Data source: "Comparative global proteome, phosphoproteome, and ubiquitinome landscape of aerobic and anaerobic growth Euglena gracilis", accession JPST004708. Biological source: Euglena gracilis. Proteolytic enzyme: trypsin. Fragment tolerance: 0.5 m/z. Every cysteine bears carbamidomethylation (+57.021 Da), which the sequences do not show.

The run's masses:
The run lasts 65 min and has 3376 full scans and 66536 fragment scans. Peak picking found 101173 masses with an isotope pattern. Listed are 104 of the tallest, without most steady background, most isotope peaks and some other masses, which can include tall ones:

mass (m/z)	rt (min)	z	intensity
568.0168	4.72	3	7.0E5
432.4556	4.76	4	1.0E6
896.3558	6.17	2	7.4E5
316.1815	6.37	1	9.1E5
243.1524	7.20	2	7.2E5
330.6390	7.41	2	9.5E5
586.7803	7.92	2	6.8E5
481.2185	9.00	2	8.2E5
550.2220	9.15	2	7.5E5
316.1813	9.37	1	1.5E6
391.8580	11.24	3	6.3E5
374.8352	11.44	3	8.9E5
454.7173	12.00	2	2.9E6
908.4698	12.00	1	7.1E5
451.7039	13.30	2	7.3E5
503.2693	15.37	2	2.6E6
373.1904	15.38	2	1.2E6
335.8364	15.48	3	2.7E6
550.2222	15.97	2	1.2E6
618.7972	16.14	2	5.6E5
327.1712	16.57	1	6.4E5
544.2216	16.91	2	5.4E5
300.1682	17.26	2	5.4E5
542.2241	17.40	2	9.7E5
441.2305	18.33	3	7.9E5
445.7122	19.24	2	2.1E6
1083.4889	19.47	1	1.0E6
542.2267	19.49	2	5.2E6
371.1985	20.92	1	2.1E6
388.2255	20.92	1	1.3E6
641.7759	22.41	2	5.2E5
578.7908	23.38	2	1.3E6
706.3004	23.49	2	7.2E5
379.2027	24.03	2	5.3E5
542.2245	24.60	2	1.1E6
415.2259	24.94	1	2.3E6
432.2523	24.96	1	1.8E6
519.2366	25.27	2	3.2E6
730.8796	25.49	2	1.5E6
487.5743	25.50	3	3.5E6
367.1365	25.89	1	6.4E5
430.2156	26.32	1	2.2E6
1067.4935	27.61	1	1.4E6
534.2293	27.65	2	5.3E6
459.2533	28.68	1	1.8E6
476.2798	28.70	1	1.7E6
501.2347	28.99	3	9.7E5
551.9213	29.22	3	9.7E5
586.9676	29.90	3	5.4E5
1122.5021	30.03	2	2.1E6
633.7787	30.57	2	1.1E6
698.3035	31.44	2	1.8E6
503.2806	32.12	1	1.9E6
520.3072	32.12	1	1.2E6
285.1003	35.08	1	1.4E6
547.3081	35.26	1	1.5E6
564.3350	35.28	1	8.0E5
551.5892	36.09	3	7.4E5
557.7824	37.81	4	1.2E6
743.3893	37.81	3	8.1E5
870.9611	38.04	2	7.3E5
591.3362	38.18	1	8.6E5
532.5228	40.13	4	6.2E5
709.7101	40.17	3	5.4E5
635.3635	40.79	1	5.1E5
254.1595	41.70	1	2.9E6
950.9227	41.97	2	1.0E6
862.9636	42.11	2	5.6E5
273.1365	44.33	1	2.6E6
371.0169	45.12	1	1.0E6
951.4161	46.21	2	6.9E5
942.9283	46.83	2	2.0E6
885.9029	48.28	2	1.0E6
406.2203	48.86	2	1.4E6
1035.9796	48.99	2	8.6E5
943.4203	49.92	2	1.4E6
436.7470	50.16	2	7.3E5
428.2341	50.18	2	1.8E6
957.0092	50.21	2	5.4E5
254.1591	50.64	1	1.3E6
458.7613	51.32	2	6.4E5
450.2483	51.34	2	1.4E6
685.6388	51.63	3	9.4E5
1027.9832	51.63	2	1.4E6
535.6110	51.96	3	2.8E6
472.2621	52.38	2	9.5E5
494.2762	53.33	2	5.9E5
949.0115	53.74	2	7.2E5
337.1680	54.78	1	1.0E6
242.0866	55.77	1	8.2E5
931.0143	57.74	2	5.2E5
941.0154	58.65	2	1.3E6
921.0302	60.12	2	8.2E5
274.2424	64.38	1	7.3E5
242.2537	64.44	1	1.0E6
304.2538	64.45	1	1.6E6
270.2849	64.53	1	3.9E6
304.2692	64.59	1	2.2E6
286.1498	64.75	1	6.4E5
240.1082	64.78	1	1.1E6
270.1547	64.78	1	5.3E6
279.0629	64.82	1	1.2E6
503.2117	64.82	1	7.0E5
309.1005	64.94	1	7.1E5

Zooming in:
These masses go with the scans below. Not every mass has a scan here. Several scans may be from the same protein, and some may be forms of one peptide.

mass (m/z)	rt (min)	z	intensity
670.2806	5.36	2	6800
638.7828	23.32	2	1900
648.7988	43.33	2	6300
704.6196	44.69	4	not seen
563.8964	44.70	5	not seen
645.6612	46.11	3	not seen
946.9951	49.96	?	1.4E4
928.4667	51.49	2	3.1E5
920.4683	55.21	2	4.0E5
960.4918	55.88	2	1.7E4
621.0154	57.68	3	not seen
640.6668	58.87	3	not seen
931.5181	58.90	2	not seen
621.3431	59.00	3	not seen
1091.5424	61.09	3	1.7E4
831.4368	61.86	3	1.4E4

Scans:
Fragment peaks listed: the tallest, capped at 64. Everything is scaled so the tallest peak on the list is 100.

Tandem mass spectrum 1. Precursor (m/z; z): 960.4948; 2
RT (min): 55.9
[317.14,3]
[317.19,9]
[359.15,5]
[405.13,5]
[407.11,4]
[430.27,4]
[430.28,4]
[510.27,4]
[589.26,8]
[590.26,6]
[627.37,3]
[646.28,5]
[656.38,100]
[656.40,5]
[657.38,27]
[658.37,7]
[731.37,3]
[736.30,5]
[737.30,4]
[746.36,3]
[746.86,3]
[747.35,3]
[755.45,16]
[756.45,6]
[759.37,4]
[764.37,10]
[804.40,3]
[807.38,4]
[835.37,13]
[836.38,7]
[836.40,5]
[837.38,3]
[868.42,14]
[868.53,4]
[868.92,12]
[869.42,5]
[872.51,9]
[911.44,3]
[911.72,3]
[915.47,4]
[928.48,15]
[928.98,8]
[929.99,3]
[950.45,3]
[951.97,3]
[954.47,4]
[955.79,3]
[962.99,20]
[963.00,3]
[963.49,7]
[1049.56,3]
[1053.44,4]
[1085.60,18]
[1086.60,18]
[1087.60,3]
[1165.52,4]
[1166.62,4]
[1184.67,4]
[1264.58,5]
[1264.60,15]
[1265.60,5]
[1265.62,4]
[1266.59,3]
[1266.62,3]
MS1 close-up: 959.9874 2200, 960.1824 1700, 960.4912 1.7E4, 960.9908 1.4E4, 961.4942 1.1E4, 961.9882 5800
Matched peaks: 317.19 [y3 +LGK], 430.27 [y4 +L], 656.38 [y6 +PE], 755.45 [y7 +V], 1085.60 [y10 +GCI], 1184.67 [y11 +V], 746.36 [y13++ +CM[+15.9949]], 868.92 [y15++ +ML], 589.26 [b5], 736.30 [b6 +M[+15.9949]], 835.37 [b7 +V], 1165.52 [b10 +GCI], 1264.60 [b11 +V], 807.38 [a7], 756.45 [y7 M+1], 836.38 [b7 M+1], 1265.60 [b11 M+1]
Sequence: LAMLCM[+15.9949]VGCIVPELLGK
Reliability: highly likely, 95%
Source protein: Chloroplast light-harvesting complex I protein Lhca1 (A4QPI5, Euglena gracilis)

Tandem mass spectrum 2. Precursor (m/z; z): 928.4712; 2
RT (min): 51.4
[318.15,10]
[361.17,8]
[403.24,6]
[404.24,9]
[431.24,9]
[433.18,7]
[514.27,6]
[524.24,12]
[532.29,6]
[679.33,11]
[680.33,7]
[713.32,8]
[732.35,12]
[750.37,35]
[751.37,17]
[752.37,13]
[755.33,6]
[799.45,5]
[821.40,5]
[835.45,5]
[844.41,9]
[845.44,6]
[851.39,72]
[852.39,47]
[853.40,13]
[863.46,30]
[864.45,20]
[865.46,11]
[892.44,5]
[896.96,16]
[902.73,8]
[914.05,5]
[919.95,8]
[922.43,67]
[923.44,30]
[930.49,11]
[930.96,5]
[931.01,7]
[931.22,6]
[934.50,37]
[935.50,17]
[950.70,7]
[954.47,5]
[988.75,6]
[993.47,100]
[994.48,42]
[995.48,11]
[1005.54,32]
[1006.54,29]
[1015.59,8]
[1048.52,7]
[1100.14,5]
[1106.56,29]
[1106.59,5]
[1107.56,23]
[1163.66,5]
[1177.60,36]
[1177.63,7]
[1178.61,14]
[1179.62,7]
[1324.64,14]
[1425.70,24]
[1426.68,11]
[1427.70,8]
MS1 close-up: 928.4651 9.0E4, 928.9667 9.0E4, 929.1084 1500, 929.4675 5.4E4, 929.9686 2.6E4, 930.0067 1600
Matched peaks: 361.17 [y2 +WR], 524.24 [y3 +Y], 851.39 [y6 +PTE], 922.43 [y7 +A], 993.47 [y8 +A], 1106.56 [y9 +I], 1177.60 [y10 +A], 1324.64 [y11 +M[+15.9949]], 1425.70 [y12 +T], 713.32 [y12++], 318.15 [b3 +LGF], 431.24 [b4 +I], 532.29 [b5 +T], 679.33 [b6 +M[+15.9949]], 750.37 [b7 +A], 863.46 [b8 +I], 934.50 [b9 +A], 1005.54 [b10 +A], 514.27 [b5-H2O], 732.35 [b7-H2O], 403.24 [a4], 835.45 [a8], 751.37 [b7 M+1], 852.39 [y6 M+1], 864.45 [b8 M+1], 923.44 [y7 M+1], 935.50 [b9 M+1], 994.48 [y8 M+1], 1426.68 [y12 M+1]
Sequence: LGFITM[+15.9949]AIAAPTEYWR
Reliability: almost certain, 99%
Source protein: Chloroplast light-harvesting complex I protein Lhca1 (A4QPI5, Euglena gracilis)

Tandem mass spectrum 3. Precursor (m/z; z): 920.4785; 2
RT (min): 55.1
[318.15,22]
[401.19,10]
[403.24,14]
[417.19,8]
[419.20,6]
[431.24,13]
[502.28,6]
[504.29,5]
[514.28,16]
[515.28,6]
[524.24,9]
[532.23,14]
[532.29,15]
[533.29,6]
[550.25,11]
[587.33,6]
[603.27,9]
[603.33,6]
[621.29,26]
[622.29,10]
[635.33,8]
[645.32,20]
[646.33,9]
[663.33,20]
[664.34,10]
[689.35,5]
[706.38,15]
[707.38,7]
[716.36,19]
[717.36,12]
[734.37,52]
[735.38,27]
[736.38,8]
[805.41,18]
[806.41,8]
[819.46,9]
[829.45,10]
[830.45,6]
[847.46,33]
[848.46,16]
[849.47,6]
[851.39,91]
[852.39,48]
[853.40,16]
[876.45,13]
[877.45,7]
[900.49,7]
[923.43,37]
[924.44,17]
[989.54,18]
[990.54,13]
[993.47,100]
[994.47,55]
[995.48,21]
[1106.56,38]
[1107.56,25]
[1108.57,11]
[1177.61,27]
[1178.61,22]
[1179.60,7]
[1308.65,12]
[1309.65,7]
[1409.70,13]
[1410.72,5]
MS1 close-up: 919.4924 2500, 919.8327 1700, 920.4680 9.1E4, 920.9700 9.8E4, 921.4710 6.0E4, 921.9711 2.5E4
Compared with scan 2, the neutral mass is about 15.99 Da lighter. The peaks in common include scan 2's b3, b4, b5, y3, y6, y8, y9 and y10. Moved by the same mass: scan 2's b6 to 663.33, b7 to 734.37, b8 to 847.46, b10 to 989.54, y11 to 1308.65.
Matched peaks: 524.24 [y3 +YWR], 851.39 [y6 +PTE], 993.47 [y8 +AA], 1106.56 [y9 +I], 1177.61 [y10 +A], 1308.65 [y11 +M], 1409.70 [y12 +T], 318.15 [b3 +LGF], 431.24 [b4 +I], 532.29 [b5 +T], 663.33 [b6 +M], 734.37 [b7 +A], 847.46 [b8 +I], 989.54 [b10 +AA], 514.28 [b5-H2O], 645.32 [b6-H2O], 716.36 [b7-H2O], 829.45 [b8-H2O], 900.49 [b9-H2O], 403.24 [a4], 504.29 [a5], 706.38 [a7], 819.46 [a8], 533.29 [b5 M+1], 646.33 [b6-H2O M+1], 664.34 [b6 M+1], 717.36 [b7-H2O M+1], 735.38 [b7 M+1], 848.46 [b8 M+1], 852.39 [y6 M+1], 990.54 [b10 M+1], 994.47 [y8 M+1], 1107.56 [y9 M+1], 1178.61 [y10 M+1], 1309.65 [y11 M+1], 1410.72 [y12 M+1]
Sequence: LGFITMAIAAPTEYWR
Reliability: almost certain, 99%
Source protein: Chloroplast light-harvesting complex I protein Lhca1 (A4QPI5, Euglena gracilis)

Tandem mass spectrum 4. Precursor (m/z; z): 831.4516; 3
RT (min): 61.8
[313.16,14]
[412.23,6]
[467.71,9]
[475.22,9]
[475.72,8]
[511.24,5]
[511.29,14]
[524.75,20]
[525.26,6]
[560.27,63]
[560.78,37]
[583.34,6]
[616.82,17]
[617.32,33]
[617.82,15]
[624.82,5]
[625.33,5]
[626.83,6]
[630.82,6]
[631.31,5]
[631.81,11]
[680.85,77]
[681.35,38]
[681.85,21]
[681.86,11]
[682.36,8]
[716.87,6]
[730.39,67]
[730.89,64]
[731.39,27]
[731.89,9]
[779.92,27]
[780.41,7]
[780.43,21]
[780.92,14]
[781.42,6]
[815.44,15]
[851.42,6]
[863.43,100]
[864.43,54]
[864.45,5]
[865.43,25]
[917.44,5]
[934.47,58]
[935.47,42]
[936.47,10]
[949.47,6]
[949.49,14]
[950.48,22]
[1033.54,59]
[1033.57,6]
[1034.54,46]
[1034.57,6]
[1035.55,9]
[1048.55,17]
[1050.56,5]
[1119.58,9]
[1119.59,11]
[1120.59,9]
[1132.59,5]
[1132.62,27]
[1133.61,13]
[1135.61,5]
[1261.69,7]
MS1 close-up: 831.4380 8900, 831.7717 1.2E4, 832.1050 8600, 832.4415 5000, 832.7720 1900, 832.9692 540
Matched peaks: 863.43 [y6], 934.47 [y7 +A], 467.71 [y7++], 1033.54 [y8 +V], 1132.62 [y9 +V], 630.82 [y10++ +Q], 949.49 [b8], 475.22 [b8++], 1048.55 [b9 +V], 524.75 [b9++], 1119.59 [b10 +A], 560.27 [b10++], 617.32 [b11++ +L], 680.85 [b12++ +Q], 730.39 [b13++ +V], 779.92 [b14++ +V], 815.44 [b15++ +A], 917.44 [y7-NH3], 864.43 [y6 M+1], 935.47 [y7 M+1], 1120.59 [b10 M+1], 1133.61 [y9 M+1]
Sequence: VDFNRFAVVALQVVAPLEYWR
Reliability: almost certain, 99%
Source protein: Chloroplast light-harvesting complex I protein Lhca1 (A4QPI5, Euglena gracilis)

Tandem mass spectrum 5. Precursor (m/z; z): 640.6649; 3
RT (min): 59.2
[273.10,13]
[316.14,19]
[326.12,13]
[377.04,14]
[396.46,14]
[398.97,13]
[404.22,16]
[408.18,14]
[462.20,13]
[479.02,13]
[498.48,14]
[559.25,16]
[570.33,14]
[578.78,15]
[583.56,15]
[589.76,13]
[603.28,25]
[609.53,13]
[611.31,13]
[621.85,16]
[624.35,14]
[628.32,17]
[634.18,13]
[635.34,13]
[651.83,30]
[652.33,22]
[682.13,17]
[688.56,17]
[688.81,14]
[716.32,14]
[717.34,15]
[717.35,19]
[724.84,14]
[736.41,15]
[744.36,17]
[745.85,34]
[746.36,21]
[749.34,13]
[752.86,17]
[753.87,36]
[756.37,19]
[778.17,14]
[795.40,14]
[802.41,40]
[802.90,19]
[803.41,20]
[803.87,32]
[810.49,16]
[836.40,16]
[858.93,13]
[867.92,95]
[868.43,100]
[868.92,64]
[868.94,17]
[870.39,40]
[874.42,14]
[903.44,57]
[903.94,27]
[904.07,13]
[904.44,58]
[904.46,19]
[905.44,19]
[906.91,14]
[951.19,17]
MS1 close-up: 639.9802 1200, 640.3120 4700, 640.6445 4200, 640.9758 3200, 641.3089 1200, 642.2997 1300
Matched peaks: 559.25 [y5], 904.44 [y16++], 316.14 [b3 +LAM], 736.41 [b6 +LCM[+15.9949]], 745.85 [b13++], 802.41 [b14++ +L], 858.93 [b15++ +L], 868.43 [y15++ or y8]
Sequence: LAMLCM[+15.9949]VGCIVPELLGK
Reliability: highly likely, 90%
Source protein: Chloroplast light-harvesting complex I protein Lhca1 (A4QPI5, Euglena gracilis)

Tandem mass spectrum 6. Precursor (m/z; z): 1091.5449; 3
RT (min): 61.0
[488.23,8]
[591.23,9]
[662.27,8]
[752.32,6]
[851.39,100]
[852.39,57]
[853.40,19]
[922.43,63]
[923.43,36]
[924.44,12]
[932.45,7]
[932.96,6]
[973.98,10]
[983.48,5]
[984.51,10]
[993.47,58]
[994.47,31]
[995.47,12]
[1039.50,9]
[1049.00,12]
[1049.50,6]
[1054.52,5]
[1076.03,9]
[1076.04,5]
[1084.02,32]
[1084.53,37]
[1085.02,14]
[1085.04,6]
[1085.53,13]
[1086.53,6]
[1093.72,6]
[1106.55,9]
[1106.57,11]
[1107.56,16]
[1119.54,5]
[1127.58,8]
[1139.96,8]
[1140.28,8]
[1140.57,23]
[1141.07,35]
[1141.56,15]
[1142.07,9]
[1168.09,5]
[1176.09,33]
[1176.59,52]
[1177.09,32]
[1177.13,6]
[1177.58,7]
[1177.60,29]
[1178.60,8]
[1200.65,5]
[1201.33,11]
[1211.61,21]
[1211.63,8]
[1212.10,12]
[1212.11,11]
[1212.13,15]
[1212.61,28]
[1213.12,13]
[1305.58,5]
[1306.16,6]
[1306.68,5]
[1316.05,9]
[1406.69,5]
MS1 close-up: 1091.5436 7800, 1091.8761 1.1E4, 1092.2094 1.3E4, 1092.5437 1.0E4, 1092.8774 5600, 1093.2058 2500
Compared with scan 3, the neutral mass is about 1432.67 Da heavier. The peaks in common include that scan's y6, y8 and y9.
Matched peaks: 851.39 [y6], 922.43 [y7 +A], 993.47 [y8 +A], 1106.57 [y9 +I], 984.51 [y17++], 1127.58 [y20++ +DGL], 1306.16 [y24++], 591.23 [b5], 662.27 [b6 +A], 1305.58 [b13], 932.45 [b18++], 1084.53 [b21++ +TMA], 1141.07 [b22++ +I], 1176.09 [b23++ +A], 973.98 [b19-H2O++], 1039.50 [b20-H2O++], 1107.56 [a11], 1049.00 [y28+++ or b20++], 852.39 [y6 M+1], 923.43 [y7 M+1], 994.47 [y8 M+1]
Sequence: GAWFEAGDSVDGLKLGFITMAIAAPTEYWR
Reliability: highly likely, 90%
Source protein: Chloroplast light-harvesting complex I protein Lhca1 (A4QPI5, Euglena gracilis)

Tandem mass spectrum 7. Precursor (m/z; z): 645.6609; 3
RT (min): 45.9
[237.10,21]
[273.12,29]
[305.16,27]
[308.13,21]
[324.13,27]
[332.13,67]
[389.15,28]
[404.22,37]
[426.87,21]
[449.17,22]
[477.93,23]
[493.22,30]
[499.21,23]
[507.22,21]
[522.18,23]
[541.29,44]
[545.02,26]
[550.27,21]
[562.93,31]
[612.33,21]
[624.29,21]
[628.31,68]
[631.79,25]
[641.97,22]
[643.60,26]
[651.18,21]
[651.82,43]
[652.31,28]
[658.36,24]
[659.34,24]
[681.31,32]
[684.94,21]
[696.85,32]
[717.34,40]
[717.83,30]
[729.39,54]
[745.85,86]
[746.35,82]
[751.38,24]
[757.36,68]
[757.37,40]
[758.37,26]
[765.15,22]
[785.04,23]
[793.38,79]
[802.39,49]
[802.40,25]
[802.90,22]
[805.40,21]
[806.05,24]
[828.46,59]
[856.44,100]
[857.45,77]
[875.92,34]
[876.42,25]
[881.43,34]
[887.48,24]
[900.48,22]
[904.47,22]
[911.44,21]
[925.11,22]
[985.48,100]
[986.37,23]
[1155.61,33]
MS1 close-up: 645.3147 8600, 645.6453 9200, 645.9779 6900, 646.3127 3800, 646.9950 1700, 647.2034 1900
Matched peaks: 305.16 [y3 +TGK], 404.22 [y4 +V], 541.29 [y5 +H], 628.31 [y6 +S], 757.36 [y7 +Q[+0.9840]], 856.44 [y8 +V], 985.48 [y9 +E], 493.22 [y9++], 550.27 [y10++ +L], 1155.61 [y11 +G], 651.82 [y12++ +F], 717.34 [y13++ +M], 745.85 [y14++ +G], 802.39 [y15++ +I], 875.92 [y16++ +M[+15.9949]], 911.44 [y17++ +A], 332.13 [b3 +LAM[+15.9949]], 986.37 [y9 M+1]
Sequence: LAM[+15.9949]IGMFGLEVQ[+0.9840]SHVTGK
Reliability: almost certain, 98%
Source protein: Chloroplast light-harvesting complex I protein Lhca1 (A4QPI5, Euglena gracilis)

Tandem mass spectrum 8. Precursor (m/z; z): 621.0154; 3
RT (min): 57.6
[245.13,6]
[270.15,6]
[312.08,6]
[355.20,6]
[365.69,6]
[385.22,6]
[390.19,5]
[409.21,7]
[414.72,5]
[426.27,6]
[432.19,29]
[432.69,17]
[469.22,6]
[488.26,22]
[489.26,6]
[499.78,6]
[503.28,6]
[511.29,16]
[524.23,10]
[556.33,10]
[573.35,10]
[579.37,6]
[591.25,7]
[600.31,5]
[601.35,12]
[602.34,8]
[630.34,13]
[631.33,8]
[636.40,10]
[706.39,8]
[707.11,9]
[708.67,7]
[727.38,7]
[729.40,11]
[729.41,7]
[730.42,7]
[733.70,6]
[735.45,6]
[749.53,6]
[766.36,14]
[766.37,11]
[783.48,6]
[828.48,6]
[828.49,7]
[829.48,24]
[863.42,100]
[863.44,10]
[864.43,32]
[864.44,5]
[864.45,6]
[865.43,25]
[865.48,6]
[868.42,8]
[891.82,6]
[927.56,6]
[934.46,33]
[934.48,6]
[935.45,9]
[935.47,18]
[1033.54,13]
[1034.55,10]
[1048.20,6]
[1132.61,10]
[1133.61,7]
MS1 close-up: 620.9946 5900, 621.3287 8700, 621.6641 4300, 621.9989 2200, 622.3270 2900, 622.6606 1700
Relative to scan 4, the neutral mass is about 631.31 Da lighter. Recurring here: scan 4's y6, y7, y8 and y9. Shifted by that mass, divided by the ion's charge: scan 4's b10 to 488.26 (b5 here), b13++ to 414.72 (b8++ here), b15++ to 499.78 (b10++ here).
Matched peaks: 524.23 [y3 +YWR], 766.36 [y5 +LE], 863.42 [y6 +P], 432.19 [y6++], 934.46 [y7 +A], 1033.54 [y8 +V], 1132.61 [y9 +V], 488.26 [b5], 601.35 [b6 +L], 729.40 [b7 +Q], 828.49 [b8 +V], 414.72 [b8++], 927.56 [b9 +V], 499.78 [b10++ +A], 573.35 [a6], 489.26 [b5 M+1], 1034.55 [y8 M+1], 1133.61 [y9 M+1]
Sequence: FAVVALQVVAPLEYWR
Reliability: almost certain, 99%
Source protein: Chloroplast light-harvesting complex I protein Lhca1 (A4QPI5, Euglena gracilis)

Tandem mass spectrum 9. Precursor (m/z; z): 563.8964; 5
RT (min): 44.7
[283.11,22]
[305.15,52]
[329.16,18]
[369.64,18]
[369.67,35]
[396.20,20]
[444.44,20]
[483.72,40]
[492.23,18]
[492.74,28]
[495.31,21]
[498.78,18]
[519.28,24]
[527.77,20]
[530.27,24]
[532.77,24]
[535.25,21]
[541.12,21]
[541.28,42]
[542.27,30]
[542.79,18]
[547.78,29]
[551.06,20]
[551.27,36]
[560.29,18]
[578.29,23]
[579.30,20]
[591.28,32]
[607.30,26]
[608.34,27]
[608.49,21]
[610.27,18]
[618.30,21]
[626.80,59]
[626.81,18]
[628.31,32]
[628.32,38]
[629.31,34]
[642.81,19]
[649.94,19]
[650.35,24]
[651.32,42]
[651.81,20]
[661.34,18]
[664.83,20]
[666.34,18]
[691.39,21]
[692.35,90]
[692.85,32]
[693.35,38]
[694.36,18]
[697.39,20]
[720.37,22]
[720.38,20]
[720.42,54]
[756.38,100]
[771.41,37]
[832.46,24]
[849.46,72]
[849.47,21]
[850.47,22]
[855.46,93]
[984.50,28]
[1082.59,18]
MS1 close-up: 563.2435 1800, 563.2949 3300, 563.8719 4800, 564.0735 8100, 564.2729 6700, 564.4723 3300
Compared with scan 7, this peptide measures about 880.48 Da heavier. Recurring here: that scan's y3, y5, y6, y9++ and y12++.
Matched peaks: 305.15 [y3 +TGK], 541.28 [y5 +HV], 628.32 [y6 +S], 756.38 [y7 +Q], 855.46 [y8 +V], 984.50 [y9 +E], 492.74 [y9++], 651.32 [y12++ +FGL], 535.25 [y15+++ +IGM], 1082.59 [b10], 607.30 [b11++ +M], 692.85 [b13++ +IG], 610.27 [y6-H2O], 560.29 [p-H2O^5]
Sequence: EAEIKNGRLAMIGMFGLEVQSHVTGK
Reliability: highly likely, 90%
Source protein: Chloroplast light-harvesting complex I protein Lhca1 (A4QPI5, Euglena gracilis)

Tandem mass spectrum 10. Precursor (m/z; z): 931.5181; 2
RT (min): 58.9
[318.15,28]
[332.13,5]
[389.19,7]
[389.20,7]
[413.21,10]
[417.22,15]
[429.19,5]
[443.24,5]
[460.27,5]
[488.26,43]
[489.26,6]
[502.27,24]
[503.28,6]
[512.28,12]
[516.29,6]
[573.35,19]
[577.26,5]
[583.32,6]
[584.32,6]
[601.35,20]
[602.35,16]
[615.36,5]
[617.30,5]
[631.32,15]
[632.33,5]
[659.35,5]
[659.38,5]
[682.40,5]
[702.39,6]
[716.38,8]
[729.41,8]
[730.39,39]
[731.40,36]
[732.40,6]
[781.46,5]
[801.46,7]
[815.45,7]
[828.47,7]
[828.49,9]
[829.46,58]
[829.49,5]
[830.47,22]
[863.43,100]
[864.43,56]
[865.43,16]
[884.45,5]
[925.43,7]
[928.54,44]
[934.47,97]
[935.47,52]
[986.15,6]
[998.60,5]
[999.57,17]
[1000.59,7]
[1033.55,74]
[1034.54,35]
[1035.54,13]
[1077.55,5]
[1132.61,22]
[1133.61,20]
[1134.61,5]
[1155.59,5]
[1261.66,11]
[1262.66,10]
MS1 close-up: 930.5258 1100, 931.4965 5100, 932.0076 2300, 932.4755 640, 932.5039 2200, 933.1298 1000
Relative to scan 8, this peptide measures about 1.00 Da heavier. Recurring here: that scan's b5, b6, y6, y7, y8 and y9.
Matched peaks: 863.43 [y6], 934.47 [y7 +A], 1033.55 [y8 +V], 1132.61 [y9 +V], 1261.66 [y10 +Q[+0.9840]], 631.32 [y10++], 318.15 [b3 +FAV], 417.22 [b4 +V], 488.26 [b5 +A], 601.35 [b6 +L], 730.39 [b7 +Q[+0.9840]], 829.46 [b8 +V], 928.54 [b9 +V], 999.57 [b10 +A], 583.32 [b6-H2O], 584.32 [b6-NH3], 389.20 [a4], 460.27 [a5], 573.35 [a6], 702.39 [a7], 801.46 [a8], 489.26 [b5 M+1], 864.43 [y6 M+1], 935.47 [y7 M+1], 1000.59 [b10 M+1], 1034.54 [y8 M+1], 1262.66 [y10 M+1]
Sequence: FAVVALQ[+0.9840]VVAPLEYWR
Reliability: highly likely, 95%
Source protein: Chloroplast light-harvesting complex I protein Lhca1 (A4QPI5, Euglena gracilis)

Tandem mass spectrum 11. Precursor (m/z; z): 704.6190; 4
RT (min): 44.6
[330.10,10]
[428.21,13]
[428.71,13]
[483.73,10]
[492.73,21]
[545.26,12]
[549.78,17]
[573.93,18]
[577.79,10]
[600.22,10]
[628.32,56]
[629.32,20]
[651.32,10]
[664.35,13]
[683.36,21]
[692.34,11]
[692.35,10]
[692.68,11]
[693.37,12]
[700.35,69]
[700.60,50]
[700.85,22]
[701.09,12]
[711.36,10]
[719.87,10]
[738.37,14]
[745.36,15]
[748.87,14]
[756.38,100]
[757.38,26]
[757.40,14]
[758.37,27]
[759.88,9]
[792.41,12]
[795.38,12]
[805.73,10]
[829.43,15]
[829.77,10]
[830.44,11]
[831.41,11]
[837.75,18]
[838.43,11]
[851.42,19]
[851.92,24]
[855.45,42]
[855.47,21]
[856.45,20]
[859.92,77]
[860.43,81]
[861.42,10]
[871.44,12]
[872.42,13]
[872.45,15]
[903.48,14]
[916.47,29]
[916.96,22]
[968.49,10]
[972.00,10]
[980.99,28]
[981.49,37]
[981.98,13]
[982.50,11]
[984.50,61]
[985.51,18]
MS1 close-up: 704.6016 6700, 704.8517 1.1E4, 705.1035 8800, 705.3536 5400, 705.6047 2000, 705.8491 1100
The same neutral mass as scan 9, at another charge and at about the same time. The peaks in common include scan 9's y6, y7, y8 and y9.
Matched peaks: 628.32 [y6], 756.38 [y7 +Q], 855.45 [y8 +V], 984.50 [y9 +E], 745.36 [y14++], 330.10 [b3 +EAE], 831.41 [b15++], 860.43 [b16++ +G], 916.47 [b17++ +L], 981.49 [b18++ +E], 738.37 [y7-H2O], 838.43 [y8-NH3], 692.34 [b13++ or y19+++], 700.35 [p-H2O++++], 629.32 [y6 M+1], 757.38 [y7 M+1], 985.51 [y9 M+1]
Sequence: EAEIKNGRLAMIGMFGLEVQSHVTGK
Reliability: almost certain, 99%
Source protein: Chloroplast light-harvesting complex I protein Lhca1 (A4QPI5, Euglena gracilis)

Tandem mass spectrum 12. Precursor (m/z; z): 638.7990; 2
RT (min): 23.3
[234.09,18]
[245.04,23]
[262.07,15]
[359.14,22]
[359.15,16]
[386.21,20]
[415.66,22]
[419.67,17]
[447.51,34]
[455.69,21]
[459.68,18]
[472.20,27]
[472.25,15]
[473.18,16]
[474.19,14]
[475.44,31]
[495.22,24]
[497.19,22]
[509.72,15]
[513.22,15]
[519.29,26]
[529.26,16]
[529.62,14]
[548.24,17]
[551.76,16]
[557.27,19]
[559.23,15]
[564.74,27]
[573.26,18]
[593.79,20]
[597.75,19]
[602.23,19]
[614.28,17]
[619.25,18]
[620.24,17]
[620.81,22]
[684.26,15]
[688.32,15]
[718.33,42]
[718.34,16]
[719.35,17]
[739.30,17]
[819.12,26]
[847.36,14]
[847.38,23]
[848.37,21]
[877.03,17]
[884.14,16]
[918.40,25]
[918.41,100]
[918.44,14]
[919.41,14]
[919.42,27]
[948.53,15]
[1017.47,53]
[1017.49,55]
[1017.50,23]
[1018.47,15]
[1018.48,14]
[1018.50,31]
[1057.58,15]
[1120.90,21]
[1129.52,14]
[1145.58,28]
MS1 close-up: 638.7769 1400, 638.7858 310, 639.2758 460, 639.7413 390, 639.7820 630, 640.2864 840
Matched peaks: 472.20 [y3 +HCR], 619.25 [y4 +F], 718.33 [y5 +V], 847.38 [y6 +E], 918.41 [y7 +A], 459.68 [y7++], 1017.49 [y8 +V], 1145.58 [y9 +Q], 573.26 [y9++], 359.14 [b3 +MQV], 559.23 [b5 +AE], 602.23 [y4-NH3]
Sequence: MQVAEVFHCR
Reliability: almost certain, 99%
Source protein: Chloroplast light-harvesting complex I protein Lhca1 (A4QPI5, Euglena gracilis)

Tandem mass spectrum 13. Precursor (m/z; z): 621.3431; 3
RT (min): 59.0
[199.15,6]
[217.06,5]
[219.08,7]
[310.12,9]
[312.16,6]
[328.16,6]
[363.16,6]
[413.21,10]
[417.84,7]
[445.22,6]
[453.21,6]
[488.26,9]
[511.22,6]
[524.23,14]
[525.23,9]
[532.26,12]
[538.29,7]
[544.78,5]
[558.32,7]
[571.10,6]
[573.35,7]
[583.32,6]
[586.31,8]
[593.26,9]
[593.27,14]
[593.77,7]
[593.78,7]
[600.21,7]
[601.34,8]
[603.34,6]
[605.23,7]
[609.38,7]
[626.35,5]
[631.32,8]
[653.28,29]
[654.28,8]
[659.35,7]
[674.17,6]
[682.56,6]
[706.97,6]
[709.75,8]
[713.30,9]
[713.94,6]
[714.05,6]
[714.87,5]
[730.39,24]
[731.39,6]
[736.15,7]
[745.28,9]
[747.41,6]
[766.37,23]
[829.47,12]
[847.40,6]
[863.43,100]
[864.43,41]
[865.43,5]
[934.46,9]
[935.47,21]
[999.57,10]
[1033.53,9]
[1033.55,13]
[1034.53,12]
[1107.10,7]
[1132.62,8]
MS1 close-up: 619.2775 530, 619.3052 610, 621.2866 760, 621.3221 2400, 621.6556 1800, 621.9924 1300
The same neutral mass as scan 10, at another charge and at about the same time. Shared peaks include scan 10's b7, b8, b10, y6, y7, y8, y9 and y10++.
Matched peaks: 524.23 [y3 +YWR], 653.28 [y4 +E], 766.37 [y5 +L], 863.43 [y6 +P], 934.46 [y7 +A], 1033.55 [y8 +V], 1132.62 [y9 +V], 631.32 [y10++ +Q[+0.9840]], 219.08 [b2 +FA], 488.26 [b5 +VVA], 601.34 [b6 +L], 730.39 [b7 +Q[+0.9840]], 829.47 [b8 +V], 999.57 [b10 +VA], 583.32 [b6-H2O], 713.30 [b7-NH3], 573.35 [a6], 654.28 [y4 M+1], 731.39 [b7 M+1], 864.43 [y6 M+1]
Sequence: FAVVALQ[+0.9840]VVAPLEYWR
Reliability: almost certain, 99%
Source protein: Chloroplast light-harvesting complex I protein Lhca1 (A4QPI5, Euglena gracilis)

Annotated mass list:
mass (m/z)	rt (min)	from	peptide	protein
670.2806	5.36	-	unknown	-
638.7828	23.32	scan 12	MQVAEVFHCR	Chloroplast light-harvesting complex I protein Lhca1 (A4QPI5)
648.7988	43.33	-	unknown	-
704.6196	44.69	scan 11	EAEIKNGRLAMIGMFGLEVQSHVTGK	Chloroplast light-harvesting complex I protein Lhca1 (A4QPI5)
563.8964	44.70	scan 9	EAEIKNGRLAMIGMFGLEVQSHVTGK	Chloroplast light-harvesting complex I protein Lhca1 (A4QPI5)
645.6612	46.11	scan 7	LAM[+15.9949]IGMFGLEVQ[+0.9840]SHVTGK	Chloroplast light-harvesting complex I protein Lhca1 (A4QPI5)
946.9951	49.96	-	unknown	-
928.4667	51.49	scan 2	LGFITM[+15.9949]AIAAPTEYWR	Chloroplast light-harvesting complex I protein Lhca1 (A4QPI5)
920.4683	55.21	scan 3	LGFITMAIAAPTEYWR	Chloroplast light-harvesting complex I protein Lhca1 (A4QPI5)
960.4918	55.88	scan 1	LAMLCM[+15.9949]VGCIVPELLGK	Chloroplast light-harvesting complex I protein Lhca1 (A4QPI5)
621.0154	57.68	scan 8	FAVVALQVVAPLEYWR	Chloroplast light-harvesting complex I protein Lhca1 (A4QPI5)
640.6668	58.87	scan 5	LAMLCM[+15.9949]VGCIVPELLGK	Chloroplast light-harvesting complex I protein Lhca1 (A4QPI5)
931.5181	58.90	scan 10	FAVVALQ[+0.9840]VVAPLEYWR	Chloroplast light-harvesting complex I protein Lhca1 (A4QPI5)
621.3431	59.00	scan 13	FAVVALQ[+0.9840]VVAPLEYWR	Chloroplast light-harvesting complex I protein Lhca1 (A4QPI5)
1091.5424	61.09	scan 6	GAWFEAGDSVDGLKLGFITMAIAAPTEYWR	Chloroplast light-harvesting complex I protein Lhca1 (A4QPI5)
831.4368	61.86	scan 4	VDFNRFAVVALQVVAPLEYWR	Chloroplast light-harvesting complex I protein Lhca1 (A4QPI5)

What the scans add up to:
- Scans 1, 2, 3, 4, 5, 6, 7, 8, 9, 10, 11, 12 and 13: 8 peptides of Chloroplast light-harvesting complex I protein Lhca1 (A4QPI5, Euglena gracilis). These scans cover residues 582-628, 756-765, 792-812 and 844-869 of its 1081 residues.